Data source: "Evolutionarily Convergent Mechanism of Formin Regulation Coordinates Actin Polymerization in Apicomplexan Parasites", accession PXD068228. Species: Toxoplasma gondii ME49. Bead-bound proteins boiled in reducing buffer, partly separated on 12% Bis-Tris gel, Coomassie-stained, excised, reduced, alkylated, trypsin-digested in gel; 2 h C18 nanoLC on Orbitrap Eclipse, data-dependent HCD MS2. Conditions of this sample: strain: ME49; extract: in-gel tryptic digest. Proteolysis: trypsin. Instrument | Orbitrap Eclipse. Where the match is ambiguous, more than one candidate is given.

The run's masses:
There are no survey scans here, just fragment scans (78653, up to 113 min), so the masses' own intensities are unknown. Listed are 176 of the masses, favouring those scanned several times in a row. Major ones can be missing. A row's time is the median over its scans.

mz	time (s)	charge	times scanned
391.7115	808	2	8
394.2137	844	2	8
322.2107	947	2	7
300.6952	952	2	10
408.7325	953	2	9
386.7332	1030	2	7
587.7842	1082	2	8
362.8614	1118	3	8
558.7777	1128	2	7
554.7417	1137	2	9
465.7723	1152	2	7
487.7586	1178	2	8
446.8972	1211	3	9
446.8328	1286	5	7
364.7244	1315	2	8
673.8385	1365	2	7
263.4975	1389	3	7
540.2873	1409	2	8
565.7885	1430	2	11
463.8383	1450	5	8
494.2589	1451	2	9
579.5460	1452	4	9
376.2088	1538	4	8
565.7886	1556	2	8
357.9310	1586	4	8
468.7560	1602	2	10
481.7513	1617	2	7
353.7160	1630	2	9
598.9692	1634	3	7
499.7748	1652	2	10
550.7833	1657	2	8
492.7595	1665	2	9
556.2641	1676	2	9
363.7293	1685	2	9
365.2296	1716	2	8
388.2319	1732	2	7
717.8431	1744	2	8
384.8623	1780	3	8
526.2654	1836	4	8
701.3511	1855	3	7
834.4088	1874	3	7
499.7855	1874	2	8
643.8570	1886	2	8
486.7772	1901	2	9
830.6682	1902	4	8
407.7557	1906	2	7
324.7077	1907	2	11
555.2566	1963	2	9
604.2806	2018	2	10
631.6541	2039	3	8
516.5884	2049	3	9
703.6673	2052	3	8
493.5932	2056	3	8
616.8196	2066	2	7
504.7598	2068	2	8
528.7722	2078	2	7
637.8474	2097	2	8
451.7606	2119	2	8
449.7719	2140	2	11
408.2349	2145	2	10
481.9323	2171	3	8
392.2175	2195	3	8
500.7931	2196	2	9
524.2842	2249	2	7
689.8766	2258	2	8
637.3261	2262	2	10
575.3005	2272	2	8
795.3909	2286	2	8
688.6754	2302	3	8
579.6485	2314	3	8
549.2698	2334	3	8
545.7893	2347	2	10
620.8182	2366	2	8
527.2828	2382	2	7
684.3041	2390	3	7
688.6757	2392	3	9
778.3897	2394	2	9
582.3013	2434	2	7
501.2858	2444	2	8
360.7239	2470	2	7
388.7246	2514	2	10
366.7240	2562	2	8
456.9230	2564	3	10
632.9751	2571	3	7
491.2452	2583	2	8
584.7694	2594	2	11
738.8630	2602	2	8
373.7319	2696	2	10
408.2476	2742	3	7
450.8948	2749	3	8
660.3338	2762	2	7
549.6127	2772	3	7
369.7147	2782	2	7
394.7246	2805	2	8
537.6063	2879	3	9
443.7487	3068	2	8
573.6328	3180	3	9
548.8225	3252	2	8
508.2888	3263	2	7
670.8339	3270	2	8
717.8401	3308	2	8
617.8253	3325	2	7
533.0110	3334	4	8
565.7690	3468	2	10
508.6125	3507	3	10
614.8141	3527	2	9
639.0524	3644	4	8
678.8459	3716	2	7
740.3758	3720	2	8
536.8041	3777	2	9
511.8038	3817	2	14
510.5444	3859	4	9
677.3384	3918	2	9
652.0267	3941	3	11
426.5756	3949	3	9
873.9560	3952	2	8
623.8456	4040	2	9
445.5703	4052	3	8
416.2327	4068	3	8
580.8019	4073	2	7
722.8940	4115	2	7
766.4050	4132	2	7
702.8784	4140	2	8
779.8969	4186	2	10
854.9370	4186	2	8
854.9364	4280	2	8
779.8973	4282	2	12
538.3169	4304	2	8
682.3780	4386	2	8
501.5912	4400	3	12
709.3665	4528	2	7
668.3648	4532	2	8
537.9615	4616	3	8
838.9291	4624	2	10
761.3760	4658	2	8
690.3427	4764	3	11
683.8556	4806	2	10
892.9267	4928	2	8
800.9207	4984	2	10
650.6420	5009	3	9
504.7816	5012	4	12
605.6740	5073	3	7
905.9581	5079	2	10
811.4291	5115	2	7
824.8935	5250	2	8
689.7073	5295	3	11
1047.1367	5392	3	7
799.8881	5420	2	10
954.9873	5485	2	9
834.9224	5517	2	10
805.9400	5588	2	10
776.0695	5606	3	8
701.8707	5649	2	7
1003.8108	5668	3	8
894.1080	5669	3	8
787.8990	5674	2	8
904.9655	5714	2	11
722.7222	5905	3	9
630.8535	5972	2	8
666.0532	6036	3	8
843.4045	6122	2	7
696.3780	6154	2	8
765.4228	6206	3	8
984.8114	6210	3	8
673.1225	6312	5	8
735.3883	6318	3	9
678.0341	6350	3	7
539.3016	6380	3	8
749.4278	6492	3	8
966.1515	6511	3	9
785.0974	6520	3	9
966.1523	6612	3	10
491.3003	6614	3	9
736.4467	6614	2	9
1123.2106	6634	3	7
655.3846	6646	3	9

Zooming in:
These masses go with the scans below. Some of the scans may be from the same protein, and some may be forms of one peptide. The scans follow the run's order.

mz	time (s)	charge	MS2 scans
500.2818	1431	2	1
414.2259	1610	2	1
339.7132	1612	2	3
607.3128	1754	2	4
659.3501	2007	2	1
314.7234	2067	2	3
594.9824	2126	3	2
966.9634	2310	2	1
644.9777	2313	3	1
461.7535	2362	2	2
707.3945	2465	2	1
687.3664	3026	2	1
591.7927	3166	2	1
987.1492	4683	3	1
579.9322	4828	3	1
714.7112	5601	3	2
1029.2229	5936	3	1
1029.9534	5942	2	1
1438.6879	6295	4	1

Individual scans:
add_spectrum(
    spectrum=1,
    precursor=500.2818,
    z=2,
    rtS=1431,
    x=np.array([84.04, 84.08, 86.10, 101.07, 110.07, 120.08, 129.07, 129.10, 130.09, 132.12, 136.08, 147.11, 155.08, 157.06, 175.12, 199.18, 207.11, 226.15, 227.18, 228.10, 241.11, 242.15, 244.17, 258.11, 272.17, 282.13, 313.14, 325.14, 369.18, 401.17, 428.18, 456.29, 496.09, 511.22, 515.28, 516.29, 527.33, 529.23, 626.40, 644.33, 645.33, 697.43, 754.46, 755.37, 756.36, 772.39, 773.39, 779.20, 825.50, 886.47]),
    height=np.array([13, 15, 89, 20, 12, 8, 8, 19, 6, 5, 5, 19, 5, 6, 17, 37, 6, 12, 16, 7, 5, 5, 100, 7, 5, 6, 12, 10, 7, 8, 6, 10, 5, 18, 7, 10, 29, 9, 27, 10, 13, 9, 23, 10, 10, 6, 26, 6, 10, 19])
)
ID: SSAGAVAPLAR 0.99
From: Uncharacterized protein (TGME49_216580, A0A125YUQ2)
Peak annotations: 86.10 [imm(L/I)] | 527.33 [y5] | 626.40 [y6] | 754.46 [y8] | 175.12 [y1] | 456.29 [y4] | 825.50 [y9] | 697.43 [y7] | 228.10 [b3-H2O] | 157.06 [b2-H2O] | 242.15 [internal AVA]

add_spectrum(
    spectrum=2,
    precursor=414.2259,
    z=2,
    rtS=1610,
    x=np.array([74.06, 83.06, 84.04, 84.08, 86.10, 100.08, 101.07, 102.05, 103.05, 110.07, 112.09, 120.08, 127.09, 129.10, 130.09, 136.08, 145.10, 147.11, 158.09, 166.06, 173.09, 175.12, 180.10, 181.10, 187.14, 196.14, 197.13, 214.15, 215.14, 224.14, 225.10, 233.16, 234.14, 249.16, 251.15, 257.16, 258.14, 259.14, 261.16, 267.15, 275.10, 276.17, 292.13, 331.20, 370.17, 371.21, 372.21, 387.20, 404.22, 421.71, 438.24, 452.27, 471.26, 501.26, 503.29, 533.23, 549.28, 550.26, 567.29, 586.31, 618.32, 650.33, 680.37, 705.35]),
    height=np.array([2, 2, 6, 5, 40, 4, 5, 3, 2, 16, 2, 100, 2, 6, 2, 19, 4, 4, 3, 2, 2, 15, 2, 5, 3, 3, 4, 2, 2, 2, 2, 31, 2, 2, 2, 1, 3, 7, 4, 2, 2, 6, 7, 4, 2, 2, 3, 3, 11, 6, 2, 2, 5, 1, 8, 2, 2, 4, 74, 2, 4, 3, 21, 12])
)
ID: unassigned

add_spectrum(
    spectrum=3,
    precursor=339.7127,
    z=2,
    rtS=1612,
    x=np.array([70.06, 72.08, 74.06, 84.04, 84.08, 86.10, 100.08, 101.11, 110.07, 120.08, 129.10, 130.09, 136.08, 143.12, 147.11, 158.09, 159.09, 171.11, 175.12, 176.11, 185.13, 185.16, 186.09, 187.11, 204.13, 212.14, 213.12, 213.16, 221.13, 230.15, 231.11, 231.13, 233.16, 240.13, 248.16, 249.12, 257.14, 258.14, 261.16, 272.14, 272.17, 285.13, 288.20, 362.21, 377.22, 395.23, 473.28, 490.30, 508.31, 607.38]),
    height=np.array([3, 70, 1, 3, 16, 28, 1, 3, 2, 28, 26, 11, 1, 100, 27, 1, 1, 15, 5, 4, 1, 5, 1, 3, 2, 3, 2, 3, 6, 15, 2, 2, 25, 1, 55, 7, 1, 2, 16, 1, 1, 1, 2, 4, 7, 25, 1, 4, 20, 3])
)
ID: unassigned

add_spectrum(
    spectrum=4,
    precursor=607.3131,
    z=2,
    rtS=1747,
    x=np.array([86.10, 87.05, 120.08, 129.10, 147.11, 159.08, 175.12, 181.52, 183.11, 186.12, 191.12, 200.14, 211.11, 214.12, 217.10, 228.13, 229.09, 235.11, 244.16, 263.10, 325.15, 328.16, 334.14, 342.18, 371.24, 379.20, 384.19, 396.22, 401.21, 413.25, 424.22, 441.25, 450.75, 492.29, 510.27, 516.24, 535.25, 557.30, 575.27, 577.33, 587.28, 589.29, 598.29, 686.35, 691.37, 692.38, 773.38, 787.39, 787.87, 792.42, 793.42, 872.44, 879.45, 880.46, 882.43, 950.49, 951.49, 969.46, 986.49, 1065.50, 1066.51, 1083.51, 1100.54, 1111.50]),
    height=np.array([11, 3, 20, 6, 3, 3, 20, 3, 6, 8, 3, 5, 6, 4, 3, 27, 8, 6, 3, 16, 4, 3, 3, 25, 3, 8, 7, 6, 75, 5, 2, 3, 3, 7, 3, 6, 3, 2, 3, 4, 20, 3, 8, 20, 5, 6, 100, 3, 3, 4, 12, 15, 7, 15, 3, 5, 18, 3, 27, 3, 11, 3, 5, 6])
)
ID: LNNVSVADPER 0.99
From: U6 snRNA-associated Sm-like protein LSm2 (TGME49_297140, S8GU68)
Peak annotations: 773.38 [y7] | 401.21 [y3] | 228.13 [b2] | 986.49 [y9] | 342.18 [b3] | 587.28 [y5] | 686.35 [y6] | 175.12 [y1] | 872.44 [y8] | 86.10 [imm(L/I)] | 186.12 [internal NV-CO] | 229.09 [internal NN] | 384.19 [y3-NH3] | 211.11 [b2-NH3] | 516.24 [y4] | 200.14 [a2] | 1100.54 [y10] | 413.25 [a4] | 214.12 [internal NV] | 325.15 [b3-NH3] | 1083.51 [y10-NH3] | 328.16 [internal NNV] | 969.46 [y9-NH3] | 441.25 [b4] | 510.27 [b5-H2O] | 87.05 [imm(N)] | 424.22 [b4-NH3]
Another precursor seems to contribute: FDASTNSTTLR/2 at m/z 606.80, with 263.10 [b2] | 334.14 [b3] | 577.33 [y5] | 691.37 [y6] | 792.42 [y7] | 879.45 [y8] | 950.49 [y9]

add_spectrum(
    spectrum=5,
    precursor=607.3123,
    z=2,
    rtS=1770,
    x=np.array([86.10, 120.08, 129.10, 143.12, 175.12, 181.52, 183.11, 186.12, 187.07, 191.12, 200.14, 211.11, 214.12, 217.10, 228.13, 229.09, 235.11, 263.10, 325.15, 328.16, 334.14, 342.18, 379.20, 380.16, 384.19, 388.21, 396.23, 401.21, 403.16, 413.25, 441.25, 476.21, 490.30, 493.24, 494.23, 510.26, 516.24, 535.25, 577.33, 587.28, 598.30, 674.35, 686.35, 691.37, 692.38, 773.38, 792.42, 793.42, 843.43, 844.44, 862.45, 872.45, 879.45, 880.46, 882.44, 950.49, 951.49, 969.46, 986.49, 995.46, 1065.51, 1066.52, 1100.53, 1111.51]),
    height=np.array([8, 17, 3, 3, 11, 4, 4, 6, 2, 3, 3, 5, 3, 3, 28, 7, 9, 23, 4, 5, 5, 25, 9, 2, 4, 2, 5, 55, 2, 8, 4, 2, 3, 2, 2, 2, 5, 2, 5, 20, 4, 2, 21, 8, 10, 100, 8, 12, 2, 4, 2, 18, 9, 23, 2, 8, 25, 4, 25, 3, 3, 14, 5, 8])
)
The same precursor as scan 4 and at about the same time. The peaks in common include scan 4's y3, y4, y5, y6, y7, y8, y9 and y10.
ID: LNNVSVADPER 0.99
From: U6 snRNA-associated Sm-like protein LSm2 (TGME49_297140, S8GU68)
Peak annotations: 773.38 [y7] | 401.21 [y3] | 228.13 [b2] | 342.18 [b3] | 986.49 [y9] | 686.35 [y6] | 587.28 [y5] | 872.45 [y8] | 175.12 [y1] | 413.25 [a4] | 86.10 [imm(L/I)] | 229.09 [internal NN] | 186.12 [internal NV-CO] | 328.16 [internal NNV] | 211.11 [b2-NH3] | 1100.53 [y10] | 516.24 [y4] | 325.15 [b3-NH3] | 384.19 [y3-NH3] | 441.25 [b4] | 969.46 [y9-NH3] | 200.14 [a2] | 214.12 [internal NV] | 510.26 [b5-H2O] | 187.07 [internal AD]
Another precursor seems to contribute: FDASTNSTTLR/2 at m/z 606.80, with 263.10 [b2] | 334.14 [b3] | 490.30 [y4] | 577.33 [y5] | 691.37 [y6] | 792.42 [y7] | 879.45 [y8] | 950.49 [y9] | 1065.51 [y10]

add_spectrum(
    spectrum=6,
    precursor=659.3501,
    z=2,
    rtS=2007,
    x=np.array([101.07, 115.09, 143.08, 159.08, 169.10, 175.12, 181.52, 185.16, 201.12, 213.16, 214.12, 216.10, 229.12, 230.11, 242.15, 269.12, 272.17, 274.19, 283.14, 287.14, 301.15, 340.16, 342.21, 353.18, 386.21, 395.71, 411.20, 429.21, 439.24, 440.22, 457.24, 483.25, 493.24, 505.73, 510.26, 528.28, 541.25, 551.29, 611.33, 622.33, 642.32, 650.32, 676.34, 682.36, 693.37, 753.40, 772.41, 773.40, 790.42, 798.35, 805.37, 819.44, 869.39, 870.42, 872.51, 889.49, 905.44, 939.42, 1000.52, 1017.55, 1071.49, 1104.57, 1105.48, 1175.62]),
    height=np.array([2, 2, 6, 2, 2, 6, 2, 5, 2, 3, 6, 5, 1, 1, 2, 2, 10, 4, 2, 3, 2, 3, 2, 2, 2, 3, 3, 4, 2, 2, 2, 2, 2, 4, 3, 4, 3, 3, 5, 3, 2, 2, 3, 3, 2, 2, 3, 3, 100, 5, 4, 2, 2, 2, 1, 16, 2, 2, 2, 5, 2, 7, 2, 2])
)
ID: AAASQVPAAGYGVR 0.99
From: peptidylprolyl isomerase (TGME49_243410, S8FA21)
Peak annotations: 790.42 [y8] | 889.49 [y9] | 1104.57 [y11] | 175.12 [y1] | 143.08 [b2] | 214.12 [b3] | 216.10 [internal SQ] | 1017.55 [y10] | 429.21 [b5] | 274.19 [y2] | 528.28 [b6] | 773.40 [y8-NH3] | 411.20 [b5-H2O] | 551.29 [y5] | 510.26 [b6-H2O] | 622.33 [y6] | 676.34 [y7-NH3] | 287.14 [internal ASQ] | 395.71 [y8++] | 693.37 [y7] | 169.10 [internal PA] | 159.08 [internal AS] | 1000.52 [y10-NH3] | 1175.62 [y12] | 269.12 [internal ASQ-H2O] | 283.14 [b4-H2O] | 115.09 [a2] | 101.07 [imm(Q)] | 301.15 [b4] | 230.11 [internal AAS]

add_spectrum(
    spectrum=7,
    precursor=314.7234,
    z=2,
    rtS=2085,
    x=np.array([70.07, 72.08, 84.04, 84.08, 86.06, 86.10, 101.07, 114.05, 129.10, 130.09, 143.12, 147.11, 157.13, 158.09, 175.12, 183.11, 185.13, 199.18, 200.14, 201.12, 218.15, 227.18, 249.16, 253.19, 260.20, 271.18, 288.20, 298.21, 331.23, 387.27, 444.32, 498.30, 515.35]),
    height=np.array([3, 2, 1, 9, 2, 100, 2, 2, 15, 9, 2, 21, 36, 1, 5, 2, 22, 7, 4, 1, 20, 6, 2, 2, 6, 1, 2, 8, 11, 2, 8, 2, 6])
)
ID: not identified

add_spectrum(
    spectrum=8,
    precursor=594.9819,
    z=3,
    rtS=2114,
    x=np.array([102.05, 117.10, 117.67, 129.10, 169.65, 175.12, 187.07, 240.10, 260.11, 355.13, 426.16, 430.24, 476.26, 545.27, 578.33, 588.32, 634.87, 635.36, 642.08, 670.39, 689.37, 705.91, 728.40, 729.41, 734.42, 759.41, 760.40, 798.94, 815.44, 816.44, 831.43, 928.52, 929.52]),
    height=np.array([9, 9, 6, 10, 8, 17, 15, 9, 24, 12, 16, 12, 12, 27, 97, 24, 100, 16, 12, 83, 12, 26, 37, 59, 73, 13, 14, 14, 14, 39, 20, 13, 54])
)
ID: EGEGAALGVSGK(me3)AVPGGER 0.35
From: Uncharacterized protein (TGME49_216580, A0A125YUQ2), if the peptide is right
Peak annotations: 634.87 [y13++] | 578.33 [y12++] | 670.39 [y14++] | 734.42 [y16++] | 705.91 [y15++] | 175.12 [y1] | 426.16 [b5-H2O] | 187.07 [b2] | 798.94 [y17++] | 355.13 [b4-H2O] | 102.05 [a1]

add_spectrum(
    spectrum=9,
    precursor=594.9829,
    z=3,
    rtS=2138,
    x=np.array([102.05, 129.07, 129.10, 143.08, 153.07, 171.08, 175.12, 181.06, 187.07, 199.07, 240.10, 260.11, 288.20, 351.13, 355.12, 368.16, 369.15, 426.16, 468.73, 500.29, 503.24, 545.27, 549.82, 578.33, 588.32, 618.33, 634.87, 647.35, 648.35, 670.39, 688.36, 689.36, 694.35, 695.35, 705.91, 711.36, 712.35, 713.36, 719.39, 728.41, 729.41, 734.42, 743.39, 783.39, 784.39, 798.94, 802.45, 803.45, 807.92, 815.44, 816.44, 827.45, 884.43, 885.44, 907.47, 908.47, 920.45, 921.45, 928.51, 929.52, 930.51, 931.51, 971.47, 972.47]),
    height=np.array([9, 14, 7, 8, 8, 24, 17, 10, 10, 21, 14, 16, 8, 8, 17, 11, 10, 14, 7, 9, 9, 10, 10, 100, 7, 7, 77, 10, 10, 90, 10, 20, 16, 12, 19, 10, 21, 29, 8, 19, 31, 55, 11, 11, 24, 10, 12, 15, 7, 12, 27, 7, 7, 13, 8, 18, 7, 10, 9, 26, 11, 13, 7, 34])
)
ID: EGEGAALGVSGK(me3)AVPGGER 0.75
From: Uncharacterized protein (TGME49_216580, A0A125YUQ2), if the peptide is right
Peak annotations: 578.33 [y12++] | 670.39 [y14++] | 634.87 [y13++] | 734.42 [y16++] | 784.39 [b9] | 705.91 [y15++] | 355.12 [b4-H2O] | 175.12 [y1] | 129.07 [internal GA] | 426.16 [b5-H2O] | 549.82 [y11++] | 187.07 [b2] | 798.94 [y17++] | 102.05 [a1] | 500.29 [y10++] | 143.08 [internal AA] | 827.45 [y18++]

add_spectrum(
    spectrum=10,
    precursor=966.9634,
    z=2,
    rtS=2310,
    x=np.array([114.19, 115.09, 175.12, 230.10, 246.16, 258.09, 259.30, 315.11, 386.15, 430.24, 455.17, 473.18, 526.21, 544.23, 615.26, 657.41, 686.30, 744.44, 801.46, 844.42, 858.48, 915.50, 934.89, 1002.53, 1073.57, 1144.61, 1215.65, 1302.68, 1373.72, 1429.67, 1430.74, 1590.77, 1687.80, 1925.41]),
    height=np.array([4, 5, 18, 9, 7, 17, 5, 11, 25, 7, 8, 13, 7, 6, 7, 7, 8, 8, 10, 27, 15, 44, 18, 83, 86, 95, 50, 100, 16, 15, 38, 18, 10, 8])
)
ID: ASSPC(cam)GASAAASGGGSAGALVAR 0.99
From: Uncharacterized protein (TGME49_216580, A0A125YUQ2)
Peak annotations: 1302.68 [y16] | 1144.61 [y14] | 1073.57 [y13] | 1002.53 [y12] | 1215.65 [y15] | 915.50 [y11] | 1430.74 [y18] | 844.42 [y20++] | 386.15 [internal PC(cam)GA] | 1590.77 [y19] | 175.12 [y1] | 258.09 [internal PC(cam)] | 1373.72 [y17] | 858.48 [y10] | 473.18 [internal PC(cam)GAS] | 315.11 [internal PC(cam)G] | 801.46 [y9] | 230.10 [internal PC(cam)-CO] | 744.44 [y8] | 246.16 [y2] | 657.41 [y7]

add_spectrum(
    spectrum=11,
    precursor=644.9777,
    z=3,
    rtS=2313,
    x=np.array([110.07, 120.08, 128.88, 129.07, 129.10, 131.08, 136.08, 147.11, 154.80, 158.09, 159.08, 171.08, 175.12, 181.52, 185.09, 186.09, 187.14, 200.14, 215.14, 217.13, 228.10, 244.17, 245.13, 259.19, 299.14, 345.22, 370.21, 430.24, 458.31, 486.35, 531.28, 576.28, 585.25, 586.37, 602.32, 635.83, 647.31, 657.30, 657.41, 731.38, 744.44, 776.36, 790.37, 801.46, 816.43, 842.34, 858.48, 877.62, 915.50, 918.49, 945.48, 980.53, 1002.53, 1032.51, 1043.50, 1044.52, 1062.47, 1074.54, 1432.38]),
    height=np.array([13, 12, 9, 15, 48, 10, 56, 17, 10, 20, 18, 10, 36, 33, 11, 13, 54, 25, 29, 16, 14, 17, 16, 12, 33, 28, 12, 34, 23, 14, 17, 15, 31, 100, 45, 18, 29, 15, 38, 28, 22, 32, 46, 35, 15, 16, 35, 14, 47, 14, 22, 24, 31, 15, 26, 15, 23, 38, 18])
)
Same neutral mass as scan 10, at another charge and at about the same time. Recurring here: scan 10's y1, y7, y8, y9, y10, y11 and y12.
ID: ASSPC(cam)GASAAASGGGSAGALVAR 0.99
From: Uncharacterized protein (TGME49_216580, A0A125YUQ2)
Peak annotations: 586.37 [y6] | 915.50 [y11] | 657.41 [y7] | 175.12 [y1] | 801.46 [y9] | 858.48 [y10] | 1002.53 [y12] | 345.22 [y3] | 458.31 [y4] | 744.44 [y8] | 158.09 [y1-NH3] | 159.08 [b2] | 842.34 [b10-H2O] | 228.10 [b3-H2O] | 131.08 [a2]

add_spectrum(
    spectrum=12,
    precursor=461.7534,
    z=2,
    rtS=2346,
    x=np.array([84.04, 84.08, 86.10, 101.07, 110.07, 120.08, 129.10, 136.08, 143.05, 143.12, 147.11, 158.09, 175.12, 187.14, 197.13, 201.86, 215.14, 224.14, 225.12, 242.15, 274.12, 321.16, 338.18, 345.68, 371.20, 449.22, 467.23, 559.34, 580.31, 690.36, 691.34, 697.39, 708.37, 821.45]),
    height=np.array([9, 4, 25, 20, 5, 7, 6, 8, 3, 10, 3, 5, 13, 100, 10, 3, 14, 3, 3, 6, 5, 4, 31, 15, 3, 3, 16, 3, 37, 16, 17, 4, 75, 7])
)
ID: TIQELYR 0.95
From: Type I fatty acid synthase, putative (TGME49_294820, A0A125YWR9)
Peak annotations: 187.14 [a2] | 708.37 [y5] | 580.31 [y4] | 338.18 [y2] | 86.10 [imm(L/I)] | 101.07 [imm(Q)] | 691.34 [y5-NH3] | 690.36 [y5-H2O] | 345.68 [y5-H2O++] | 215.14 [b2] | 175.12 [y1] | 197.13 [b2-H2O] | 84.04 [imm(E-H2O)] | 136.08 [imm(Y)] | 821.45 [y6] | 242.15 [internal IQ] | 158.09 [y1-NH3] | 321.16 [y2-NH3]

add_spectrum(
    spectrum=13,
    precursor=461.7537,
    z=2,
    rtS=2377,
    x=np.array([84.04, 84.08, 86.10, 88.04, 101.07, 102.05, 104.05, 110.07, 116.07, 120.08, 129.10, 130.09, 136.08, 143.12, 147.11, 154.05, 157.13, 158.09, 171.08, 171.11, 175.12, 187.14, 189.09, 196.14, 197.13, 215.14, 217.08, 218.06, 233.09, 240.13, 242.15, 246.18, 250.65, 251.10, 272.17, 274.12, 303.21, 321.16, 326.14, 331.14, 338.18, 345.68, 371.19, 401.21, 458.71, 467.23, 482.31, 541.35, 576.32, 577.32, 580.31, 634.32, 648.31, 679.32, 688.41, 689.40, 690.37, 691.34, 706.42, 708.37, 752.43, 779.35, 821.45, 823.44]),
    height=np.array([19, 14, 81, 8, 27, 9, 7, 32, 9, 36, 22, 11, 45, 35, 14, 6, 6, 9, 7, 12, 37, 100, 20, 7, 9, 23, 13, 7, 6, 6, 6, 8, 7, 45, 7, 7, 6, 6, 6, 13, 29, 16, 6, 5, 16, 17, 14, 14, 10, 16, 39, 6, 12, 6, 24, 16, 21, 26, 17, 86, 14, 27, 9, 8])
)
The same precursor as scan 12. The peaks in common include that scan's b2, y1, y2, y4, y5 and y6.
ID: TIQELYR 0.98
From: Type I fatty acid synthase, putative (TGME49_294820, A0A125YWR9)
Peak annotations: 187.14 [a2] | 708.37 [y5] | 86.10 [imm(L/I)] | 136.08 [imm(Y)] | 580.31 [y4] | 175.12 [y1] | 338.18 [y2] | 101.07 [imm(Q)] | 691.34 [y5-NH3] | 215.14 [b2] | 84.04 [imm(E-H2O)] | 345.68 [y5-H2O++] | 102.05 [imm(E)] | 197.13 [b2-H2O] | 821.45 [y6] | 158.09 [y1-NH3] | 242.15 [internal IQ] | 371.19 [internal IQE] | 321.16 [y2-NH3]

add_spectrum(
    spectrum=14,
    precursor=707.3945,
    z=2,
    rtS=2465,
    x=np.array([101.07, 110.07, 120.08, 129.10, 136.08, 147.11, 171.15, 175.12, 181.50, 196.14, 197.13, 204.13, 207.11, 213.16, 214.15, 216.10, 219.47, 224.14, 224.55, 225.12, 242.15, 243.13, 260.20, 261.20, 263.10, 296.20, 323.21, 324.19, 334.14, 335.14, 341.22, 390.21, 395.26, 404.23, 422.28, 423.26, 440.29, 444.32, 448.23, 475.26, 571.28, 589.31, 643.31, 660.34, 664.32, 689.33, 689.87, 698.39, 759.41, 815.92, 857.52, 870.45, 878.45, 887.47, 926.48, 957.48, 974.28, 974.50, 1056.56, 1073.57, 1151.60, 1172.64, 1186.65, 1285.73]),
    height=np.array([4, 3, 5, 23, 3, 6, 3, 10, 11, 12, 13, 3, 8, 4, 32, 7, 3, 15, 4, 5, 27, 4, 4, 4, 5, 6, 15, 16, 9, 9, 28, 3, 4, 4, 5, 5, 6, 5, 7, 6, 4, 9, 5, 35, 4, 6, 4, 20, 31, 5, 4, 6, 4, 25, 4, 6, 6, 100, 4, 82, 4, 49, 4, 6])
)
ID: QLVVSQVANAQTR 0.99
From: Uncharacterized protein (TGME49_216580, A0A125YUQ2)
Peak annotations: 974.50 [y9] | 1073.57 [y10] | 1172.64 [y11] | 660.34 [y6] | 214.15 [a2] | 759.41 [y7] | 341.22 [b3] | 242.15 [b2] | 887.47 [y8] | 698.39 [precursor-H2O++] | 324.19 [b3-NH3] | 323.21 [b3-H2O] | 224.14 [b2-H2O] | 175.12 [y1] | 589.31 [y5] | 216.10 [internal SQ] | 475.26 [y4] | 1285.73 [y12] | 870.45 [y8-NH3] | 957.48 [y9-NH3] | 440.29 [b4] | 225.12 [b2-NH3] | 422.28 [b4-H2O] | 643.31 [y6-NH3] | 423.26 [b4-NH3] | 213.16 [internal LV] | 101.07 [a1]

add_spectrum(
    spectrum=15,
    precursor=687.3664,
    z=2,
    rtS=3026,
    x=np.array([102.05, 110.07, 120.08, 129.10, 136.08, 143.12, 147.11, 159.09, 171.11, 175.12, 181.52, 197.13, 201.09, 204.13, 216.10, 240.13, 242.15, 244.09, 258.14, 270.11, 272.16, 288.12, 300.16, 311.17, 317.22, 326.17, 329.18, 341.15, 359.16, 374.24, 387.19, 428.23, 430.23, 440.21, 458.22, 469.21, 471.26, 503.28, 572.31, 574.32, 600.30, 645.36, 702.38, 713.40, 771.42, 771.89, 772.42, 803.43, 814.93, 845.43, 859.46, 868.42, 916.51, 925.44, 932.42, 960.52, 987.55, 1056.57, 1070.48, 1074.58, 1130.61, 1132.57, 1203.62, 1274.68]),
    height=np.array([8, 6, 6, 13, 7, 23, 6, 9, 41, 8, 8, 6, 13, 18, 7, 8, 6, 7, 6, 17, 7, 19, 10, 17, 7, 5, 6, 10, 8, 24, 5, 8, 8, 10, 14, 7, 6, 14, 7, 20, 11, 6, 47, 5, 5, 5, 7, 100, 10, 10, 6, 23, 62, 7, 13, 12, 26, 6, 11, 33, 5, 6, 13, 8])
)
ID: VAESAITGAAEGIGK 0.99
From: peptidylprolyl isomerase (TGME49_243410, S8FA21)
Peak annotations: 803.43 [y9] | 916.51 [y10] | 702.38 [y8] | 171.11 [b2] | 1074.58 [y12] | 987.55 [y11] | 374.24 [y4] | 143.12 [a2] | 574.32 [y6] | 288.12 [internal AES] | 204.13 [y2] | 270.11 [internal AES-H2O] | 503.28 [y5] | 458.22 [b5] | 201.09 [internal AE] | 129.10 [y1-H2O] | 1203.62 [y13] | 440.21 [b5-H2O] | 300.16 [b3] | 1274.68 [y14] | 102.05 [imm(E)] | 430.23 [a5] | 359.16 [internal AESA] | 317.22 [y3] | 272.16 [a3] | 645.36 [y7] | 1056.57 [y12-H2O] | 147.11 [y1] | 387.19 [b4]

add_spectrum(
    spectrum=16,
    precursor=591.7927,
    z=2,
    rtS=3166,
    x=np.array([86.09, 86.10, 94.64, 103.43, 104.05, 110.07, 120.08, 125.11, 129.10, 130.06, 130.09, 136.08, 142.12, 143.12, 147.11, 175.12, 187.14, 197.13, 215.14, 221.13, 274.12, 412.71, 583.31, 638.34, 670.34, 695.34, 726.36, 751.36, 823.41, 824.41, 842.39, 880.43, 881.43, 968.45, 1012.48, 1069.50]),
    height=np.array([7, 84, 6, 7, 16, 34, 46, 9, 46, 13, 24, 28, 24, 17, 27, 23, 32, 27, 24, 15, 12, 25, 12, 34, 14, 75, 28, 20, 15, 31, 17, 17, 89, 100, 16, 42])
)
ID: LTSWGNEFTK 0.99
From: Uncharacterized protein (TGME49_216580, A0A125YUQ2)
Peak annotations: 968.45 [y8] | 881.43 [y7] | 86.10 [imm(L/I)] | 695.34 [y6] | 120.08 [imm(F)] | 129.10 [y1-H2O] | 1069.50 [y9] | 187.14 [a2] | 197.13 [b2-H2O] | 147.11 [y1] | 215.14 [b2] | 130.09 [y1-NH3] | 274.12 [internal SW]

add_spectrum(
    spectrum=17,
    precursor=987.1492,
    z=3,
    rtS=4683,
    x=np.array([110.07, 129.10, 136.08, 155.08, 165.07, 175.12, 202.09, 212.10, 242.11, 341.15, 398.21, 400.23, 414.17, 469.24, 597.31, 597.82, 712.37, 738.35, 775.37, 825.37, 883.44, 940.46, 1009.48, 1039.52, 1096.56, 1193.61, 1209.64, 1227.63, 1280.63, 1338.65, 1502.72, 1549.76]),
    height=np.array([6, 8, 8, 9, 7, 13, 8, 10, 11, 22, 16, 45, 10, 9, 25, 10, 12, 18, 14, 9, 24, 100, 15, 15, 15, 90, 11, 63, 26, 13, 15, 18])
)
ID: AWSPGSGVSLPVSAGGPGDSPGVGGGGPSQPQR 0.90
From: Uncharacterized protein (TGME49_216580, A0A125YUQ2)
Peak annotations: 940.46 [y10] | 1193.61 [y13] | 400.23 [y3] | 1280.63 [y14] | 597.31 [y13++] | 883.44 [y9] | 1549.76 [y17] | 398.21 [internal PGSGV] | 1039.52 [b11] | 1096.56 [y12] | 1009.48 [y23++] | 775.37 [y17++] | 175.12 [y1] | 712.37 [y6] | 242.11 [internal SPG] | 155.08 [internal PG] | 469.24 [internal PVSAGG]

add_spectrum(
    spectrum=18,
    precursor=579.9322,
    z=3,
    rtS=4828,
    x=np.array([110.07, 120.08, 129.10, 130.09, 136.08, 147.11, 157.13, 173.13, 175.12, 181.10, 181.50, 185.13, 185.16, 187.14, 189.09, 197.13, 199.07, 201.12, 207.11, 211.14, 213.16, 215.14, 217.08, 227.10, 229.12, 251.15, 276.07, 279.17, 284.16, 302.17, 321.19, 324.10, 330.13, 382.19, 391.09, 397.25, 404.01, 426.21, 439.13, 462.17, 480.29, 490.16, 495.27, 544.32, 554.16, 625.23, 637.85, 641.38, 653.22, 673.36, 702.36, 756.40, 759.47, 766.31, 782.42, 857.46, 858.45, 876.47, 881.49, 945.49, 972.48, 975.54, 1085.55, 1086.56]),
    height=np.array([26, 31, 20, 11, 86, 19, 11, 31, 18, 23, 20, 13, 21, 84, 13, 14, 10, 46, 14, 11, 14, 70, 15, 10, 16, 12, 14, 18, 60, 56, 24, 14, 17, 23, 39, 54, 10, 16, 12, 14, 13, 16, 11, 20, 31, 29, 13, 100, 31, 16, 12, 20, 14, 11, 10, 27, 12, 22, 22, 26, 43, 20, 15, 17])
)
ID: YC(cam)DDVLDTDPFHLK 0.99
From: peptidylprolyl isomerase (TGME49_243410, S8FA21)
Peak annotations: 641.38 [y5] | 136.08 [imm(Y)] | 397.25 [y3] | 972.48 [y8] | 391.09 [internal C(cam)DD] | 120.08 [imm(F)] | 653.22 [b5] | 554.16 [b4] | 625.23 [a5] | 857.46 [y7] | 110.07 [imm(H)] | 321.19 [y5++] | 382.19 [internal PFH] | 129.10 [y1-H2O] | 544.32 [y4] | 756.40 [y6] | 147.11 [y1] | 330.13 [internal DDV] | 1086.56 [y9 isotope] | 490.16 [internal C(cam)DDV] | 1085.55 [y9] | 324.10 [b2] | 439.13 [b3] | 130.09 [y1-NH3] | 766.31 [b6] | 495.27 [internal PFHL]

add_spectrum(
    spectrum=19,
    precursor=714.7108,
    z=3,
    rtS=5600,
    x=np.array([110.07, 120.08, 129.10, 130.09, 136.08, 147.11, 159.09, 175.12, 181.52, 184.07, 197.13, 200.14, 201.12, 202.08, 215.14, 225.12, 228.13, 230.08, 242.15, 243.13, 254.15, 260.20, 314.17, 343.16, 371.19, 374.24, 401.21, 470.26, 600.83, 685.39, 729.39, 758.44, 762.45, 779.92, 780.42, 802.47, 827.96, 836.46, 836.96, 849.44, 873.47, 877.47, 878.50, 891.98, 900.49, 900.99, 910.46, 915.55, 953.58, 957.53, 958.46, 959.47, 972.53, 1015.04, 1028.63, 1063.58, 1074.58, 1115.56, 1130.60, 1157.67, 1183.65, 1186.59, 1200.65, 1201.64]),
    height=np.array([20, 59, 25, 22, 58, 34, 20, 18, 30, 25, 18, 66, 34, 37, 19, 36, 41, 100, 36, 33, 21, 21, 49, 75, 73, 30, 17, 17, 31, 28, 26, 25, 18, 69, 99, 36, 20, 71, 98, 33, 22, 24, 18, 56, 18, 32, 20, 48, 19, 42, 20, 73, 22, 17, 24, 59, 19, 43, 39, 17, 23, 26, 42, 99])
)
ID: NDLQITGSLHSVDQFLNIK 0.99
From: U6 snRNA-associated Sm-like protein LSm2 (TGME49_297140, S8GU68)
Peak annotations: 230.08 [b2] | 780.42 [y14++ isotope] | 836.96 [y15++ isotope] | 343.16 [b3] | 836.46 [y15++] | 779.92 [y14++] | 120.08 [imm(F)] | 1063.58 [y9] | 891.98 [y16-NH3++] | 1200.65 [y10] | 202.08 [a2] | 147.11 [y1] | 900.99 [y16++ isotope] | 600.83 [y10++] | 374.24 [y3] | 729.39 [y13++] | 129.10 [y1-H2O] | 877.47 [y7] | 130.09 [y1-NH3] | 260.20 [y2] | 110.07 [imm(H)] | 762.45 [y6] | 900.49 [y16++] | 470.26 [internal DLQI]
Another precursor seems to contribute: NIAGTVDLLEDLR/2 at m/z 714.89, with 175.12 [y1] | 228.13 [b2] | 758.44 [y6] | 873.47 [y7] | 1130.60 [y10] | 1201.64 [y11]

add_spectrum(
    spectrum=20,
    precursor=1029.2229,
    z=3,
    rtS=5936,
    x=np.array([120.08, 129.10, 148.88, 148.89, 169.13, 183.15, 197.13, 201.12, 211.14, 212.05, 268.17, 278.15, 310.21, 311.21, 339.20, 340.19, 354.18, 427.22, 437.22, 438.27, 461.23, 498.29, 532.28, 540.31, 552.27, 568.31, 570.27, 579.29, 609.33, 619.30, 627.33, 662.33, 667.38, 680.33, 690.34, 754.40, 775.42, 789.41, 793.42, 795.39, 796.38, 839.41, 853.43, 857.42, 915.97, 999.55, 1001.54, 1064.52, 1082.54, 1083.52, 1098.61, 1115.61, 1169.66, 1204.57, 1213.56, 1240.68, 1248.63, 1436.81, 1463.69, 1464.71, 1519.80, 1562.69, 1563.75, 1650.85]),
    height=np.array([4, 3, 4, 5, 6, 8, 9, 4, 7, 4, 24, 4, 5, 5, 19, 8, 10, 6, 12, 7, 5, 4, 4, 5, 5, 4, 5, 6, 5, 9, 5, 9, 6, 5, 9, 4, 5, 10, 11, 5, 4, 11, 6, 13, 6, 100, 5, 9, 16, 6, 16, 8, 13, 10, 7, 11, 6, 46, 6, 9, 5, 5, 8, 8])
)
ID: SLSPLETEPGAPGAQTLPVAAVPLVASAQGEK 0.90
From: Uncharacterized protein (TGME49_216580, A0A125YUQ2)
Peak annotations: 999.55 [y10] | 1436.81 [y15] | 268.17 [internal PVA] | 339.20 [internal PVAA] | 1082.54 [b11] | 1098.61 [y11] | 1169.66 [y12] | 857.42 [b8] | 1240.68 [y13] | 839.41 [b8-H2O] | 354.18 [internal PGAQ] | 789.41 [y8] | 690.34 [y7] | 619.30 [y6] | 197.13 [internal PV] | 1064.52 [b11-H2O] | 183.15 [internal PL-CO] | 340.19 [internal PLE] | 211.14 [internal PL] | 438.27 [internal PVAAV] | 169.13 [internal PV-CO] | 427.22 [internal SPLE] | 461.23 [y4] | 310.21 [internal LPV] | 570.27 [internal PLETE] | 627.33 [b6] | 609.33 [b6-H2O] | 568.31 [internal PGAQTL] | 201.12 [b2] | 498.29 [b5] | 532.28 [y5] | 129.10 [y1-H2O]

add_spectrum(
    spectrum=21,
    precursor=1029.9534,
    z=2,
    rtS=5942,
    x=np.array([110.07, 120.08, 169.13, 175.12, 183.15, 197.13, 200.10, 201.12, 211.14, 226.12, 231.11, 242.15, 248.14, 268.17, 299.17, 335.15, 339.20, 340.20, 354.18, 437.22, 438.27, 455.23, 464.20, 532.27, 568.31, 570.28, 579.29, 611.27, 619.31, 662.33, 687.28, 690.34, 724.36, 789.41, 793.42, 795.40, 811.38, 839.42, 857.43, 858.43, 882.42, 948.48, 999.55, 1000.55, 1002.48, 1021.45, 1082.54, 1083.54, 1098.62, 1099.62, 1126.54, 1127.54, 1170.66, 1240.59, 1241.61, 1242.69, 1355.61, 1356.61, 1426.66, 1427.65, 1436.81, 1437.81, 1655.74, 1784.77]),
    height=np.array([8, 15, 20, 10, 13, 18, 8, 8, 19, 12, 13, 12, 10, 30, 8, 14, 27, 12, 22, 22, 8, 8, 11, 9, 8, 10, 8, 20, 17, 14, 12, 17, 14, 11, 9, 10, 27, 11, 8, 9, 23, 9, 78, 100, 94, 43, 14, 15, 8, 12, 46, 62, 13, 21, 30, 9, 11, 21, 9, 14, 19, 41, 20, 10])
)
ID: QFEGGNADNPFASLFEC(cam)R 0.99
From: peptidylprolyl isomerase (TGME49_243410, S8FA21)
Peak annotations: 1127.54 [y9 isotope] | 1126.54 [y9] | 1021.45 [precursor-NH3++] | 811.38 [y6] | 882.42 [y7] | 1240.59 [y10] | 611.27 [y4] | 120.08 [imm(F)] | 724.36 [y5] | 335.15 [y2] | 1427.65 [y12 isotope] | 687.28 [b7-NH3] | 1355.61 [y11] | 464.20 [y3] | 248.14 [a2] | 175.12 [y1] | 1426.66 [y12]
Another precursor seems to contribute: SLSPLETEPGAPGAQTLPVAAVPLVASAQGEK/3 at m/z 1029.22, with 201.12 [b2] | 532.27 [y5] | 619.31 [y6] | 690.34 [y7] | 789.41 [y8] | 857.43 [b8] | 999.55 [y10] | 1082.54 [b11] | 1098.62 [y11] | 1436.81 [y15]

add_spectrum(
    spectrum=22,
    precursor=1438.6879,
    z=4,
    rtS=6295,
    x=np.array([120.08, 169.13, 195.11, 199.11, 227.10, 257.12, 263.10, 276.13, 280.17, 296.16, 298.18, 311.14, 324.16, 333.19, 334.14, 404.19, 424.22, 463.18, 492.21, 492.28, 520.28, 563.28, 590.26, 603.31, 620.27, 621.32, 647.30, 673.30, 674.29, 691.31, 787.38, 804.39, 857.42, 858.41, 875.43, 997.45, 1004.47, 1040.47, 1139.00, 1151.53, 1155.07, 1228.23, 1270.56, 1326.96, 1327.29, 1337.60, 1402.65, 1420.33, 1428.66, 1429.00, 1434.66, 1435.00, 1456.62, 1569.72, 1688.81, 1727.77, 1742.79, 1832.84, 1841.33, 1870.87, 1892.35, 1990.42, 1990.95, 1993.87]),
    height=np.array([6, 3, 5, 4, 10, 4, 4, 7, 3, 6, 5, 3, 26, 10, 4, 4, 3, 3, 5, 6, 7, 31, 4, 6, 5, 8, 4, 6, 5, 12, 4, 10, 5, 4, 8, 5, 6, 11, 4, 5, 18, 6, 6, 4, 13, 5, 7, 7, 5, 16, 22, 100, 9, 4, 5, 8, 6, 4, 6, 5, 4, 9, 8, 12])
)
ID: unknown

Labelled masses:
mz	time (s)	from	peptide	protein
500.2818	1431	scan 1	SSAGAVAPLAR	Uncharacterized protein (A0A125YUQ2)
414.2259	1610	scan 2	unknown	-
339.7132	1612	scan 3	unknown	-
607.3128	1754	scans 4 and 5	LNNVSVADPER	U6 snRNA-associated Sm-like protein LSm2 (S8GU68)
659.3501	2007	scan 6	AAASQVPAAGYGVR	peptidylprolyl isomerase (S8FA21)
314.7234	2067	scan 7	unknown	-
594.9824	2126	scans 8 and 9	EGEGAALGVSGK(me3)AVPGGER (uncertain)	Uncharacterized protein (A0A125YUQ2), if the peptide is right
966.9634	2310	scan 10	ASSPC(cam)GASAAASGGGSAGALVAR	Uncharacterized protein (A0A125YUQ2)
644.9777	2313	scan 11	ASSPC(cam)GASAAASGGGSAGALVAR	Uncharacterized protein (A0A125YUQ2)
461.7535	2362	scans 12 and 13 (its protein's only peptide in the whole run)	TIQELYR	Type I fatty acid synthase, putative (A0A125YWR9) (rests on one peptide)
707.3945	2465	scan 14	QLVVSQVANAQTR	Uncharacterized protein (A0A125YUQ2)
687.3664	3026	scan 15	VAESAITGAAEGIGK	peptidylprolyl isomerase (S8FA21)
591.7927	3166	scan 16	LTSWGNEFTK	Uncharacterized protein (A0A125YUQ2)
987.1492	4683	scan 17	AWSPGSGVSLPVSAGGPGDSPGVGGGGPSQPQR	Uncharacterized protein (A0A125YUQ2)
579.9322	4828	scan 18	YC(cam)DDVLDTDPFHLK	peptidylprolyl isomerase (S8FA21)
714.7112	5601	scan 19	NDLQITGSLHSVDQFLNIK	U6 snRNA-associated Sm-like protein LSm2 (S8GU68)
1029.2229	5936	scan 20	SLSPLETEPGAPGAQTLPVAAVPLVASAQGEK	Uncharacterized protein (A0A125YUQ2)
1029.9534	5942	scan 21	QFEGGNADNPFASLFEC(cam)R	peptidylprolyl isomerase (S8FA21)
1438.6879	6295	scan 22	unknown	-

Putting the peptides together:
- Scans 1, 10, 11, 14, 16, 17 and 20: 6 peptides of Uncharacterized protein (TGME49_216580, A0A125YUQ2). These scans cover residues 174-206, 332-344, 404-414, 574-605, 1108-1130 and 1220-1229 of its 1327 residues. Scans 8 and 9 may belong here too.
- Scans 4, 5 and 19: 2 peptides of U6 snRNA-associated Sm-like protein LSm2 (TGME49_297140, S8GU68). These scans cover residues 30-59 of its 108 residues.
- Scans 6, 15, 18 and 21: 4 peptides of peptidylprolyl isomerase (TGME49_243410, S8FA21). These scans cover residues 203-216, 353-370, 464-477 and 519-533 of its 551 residues.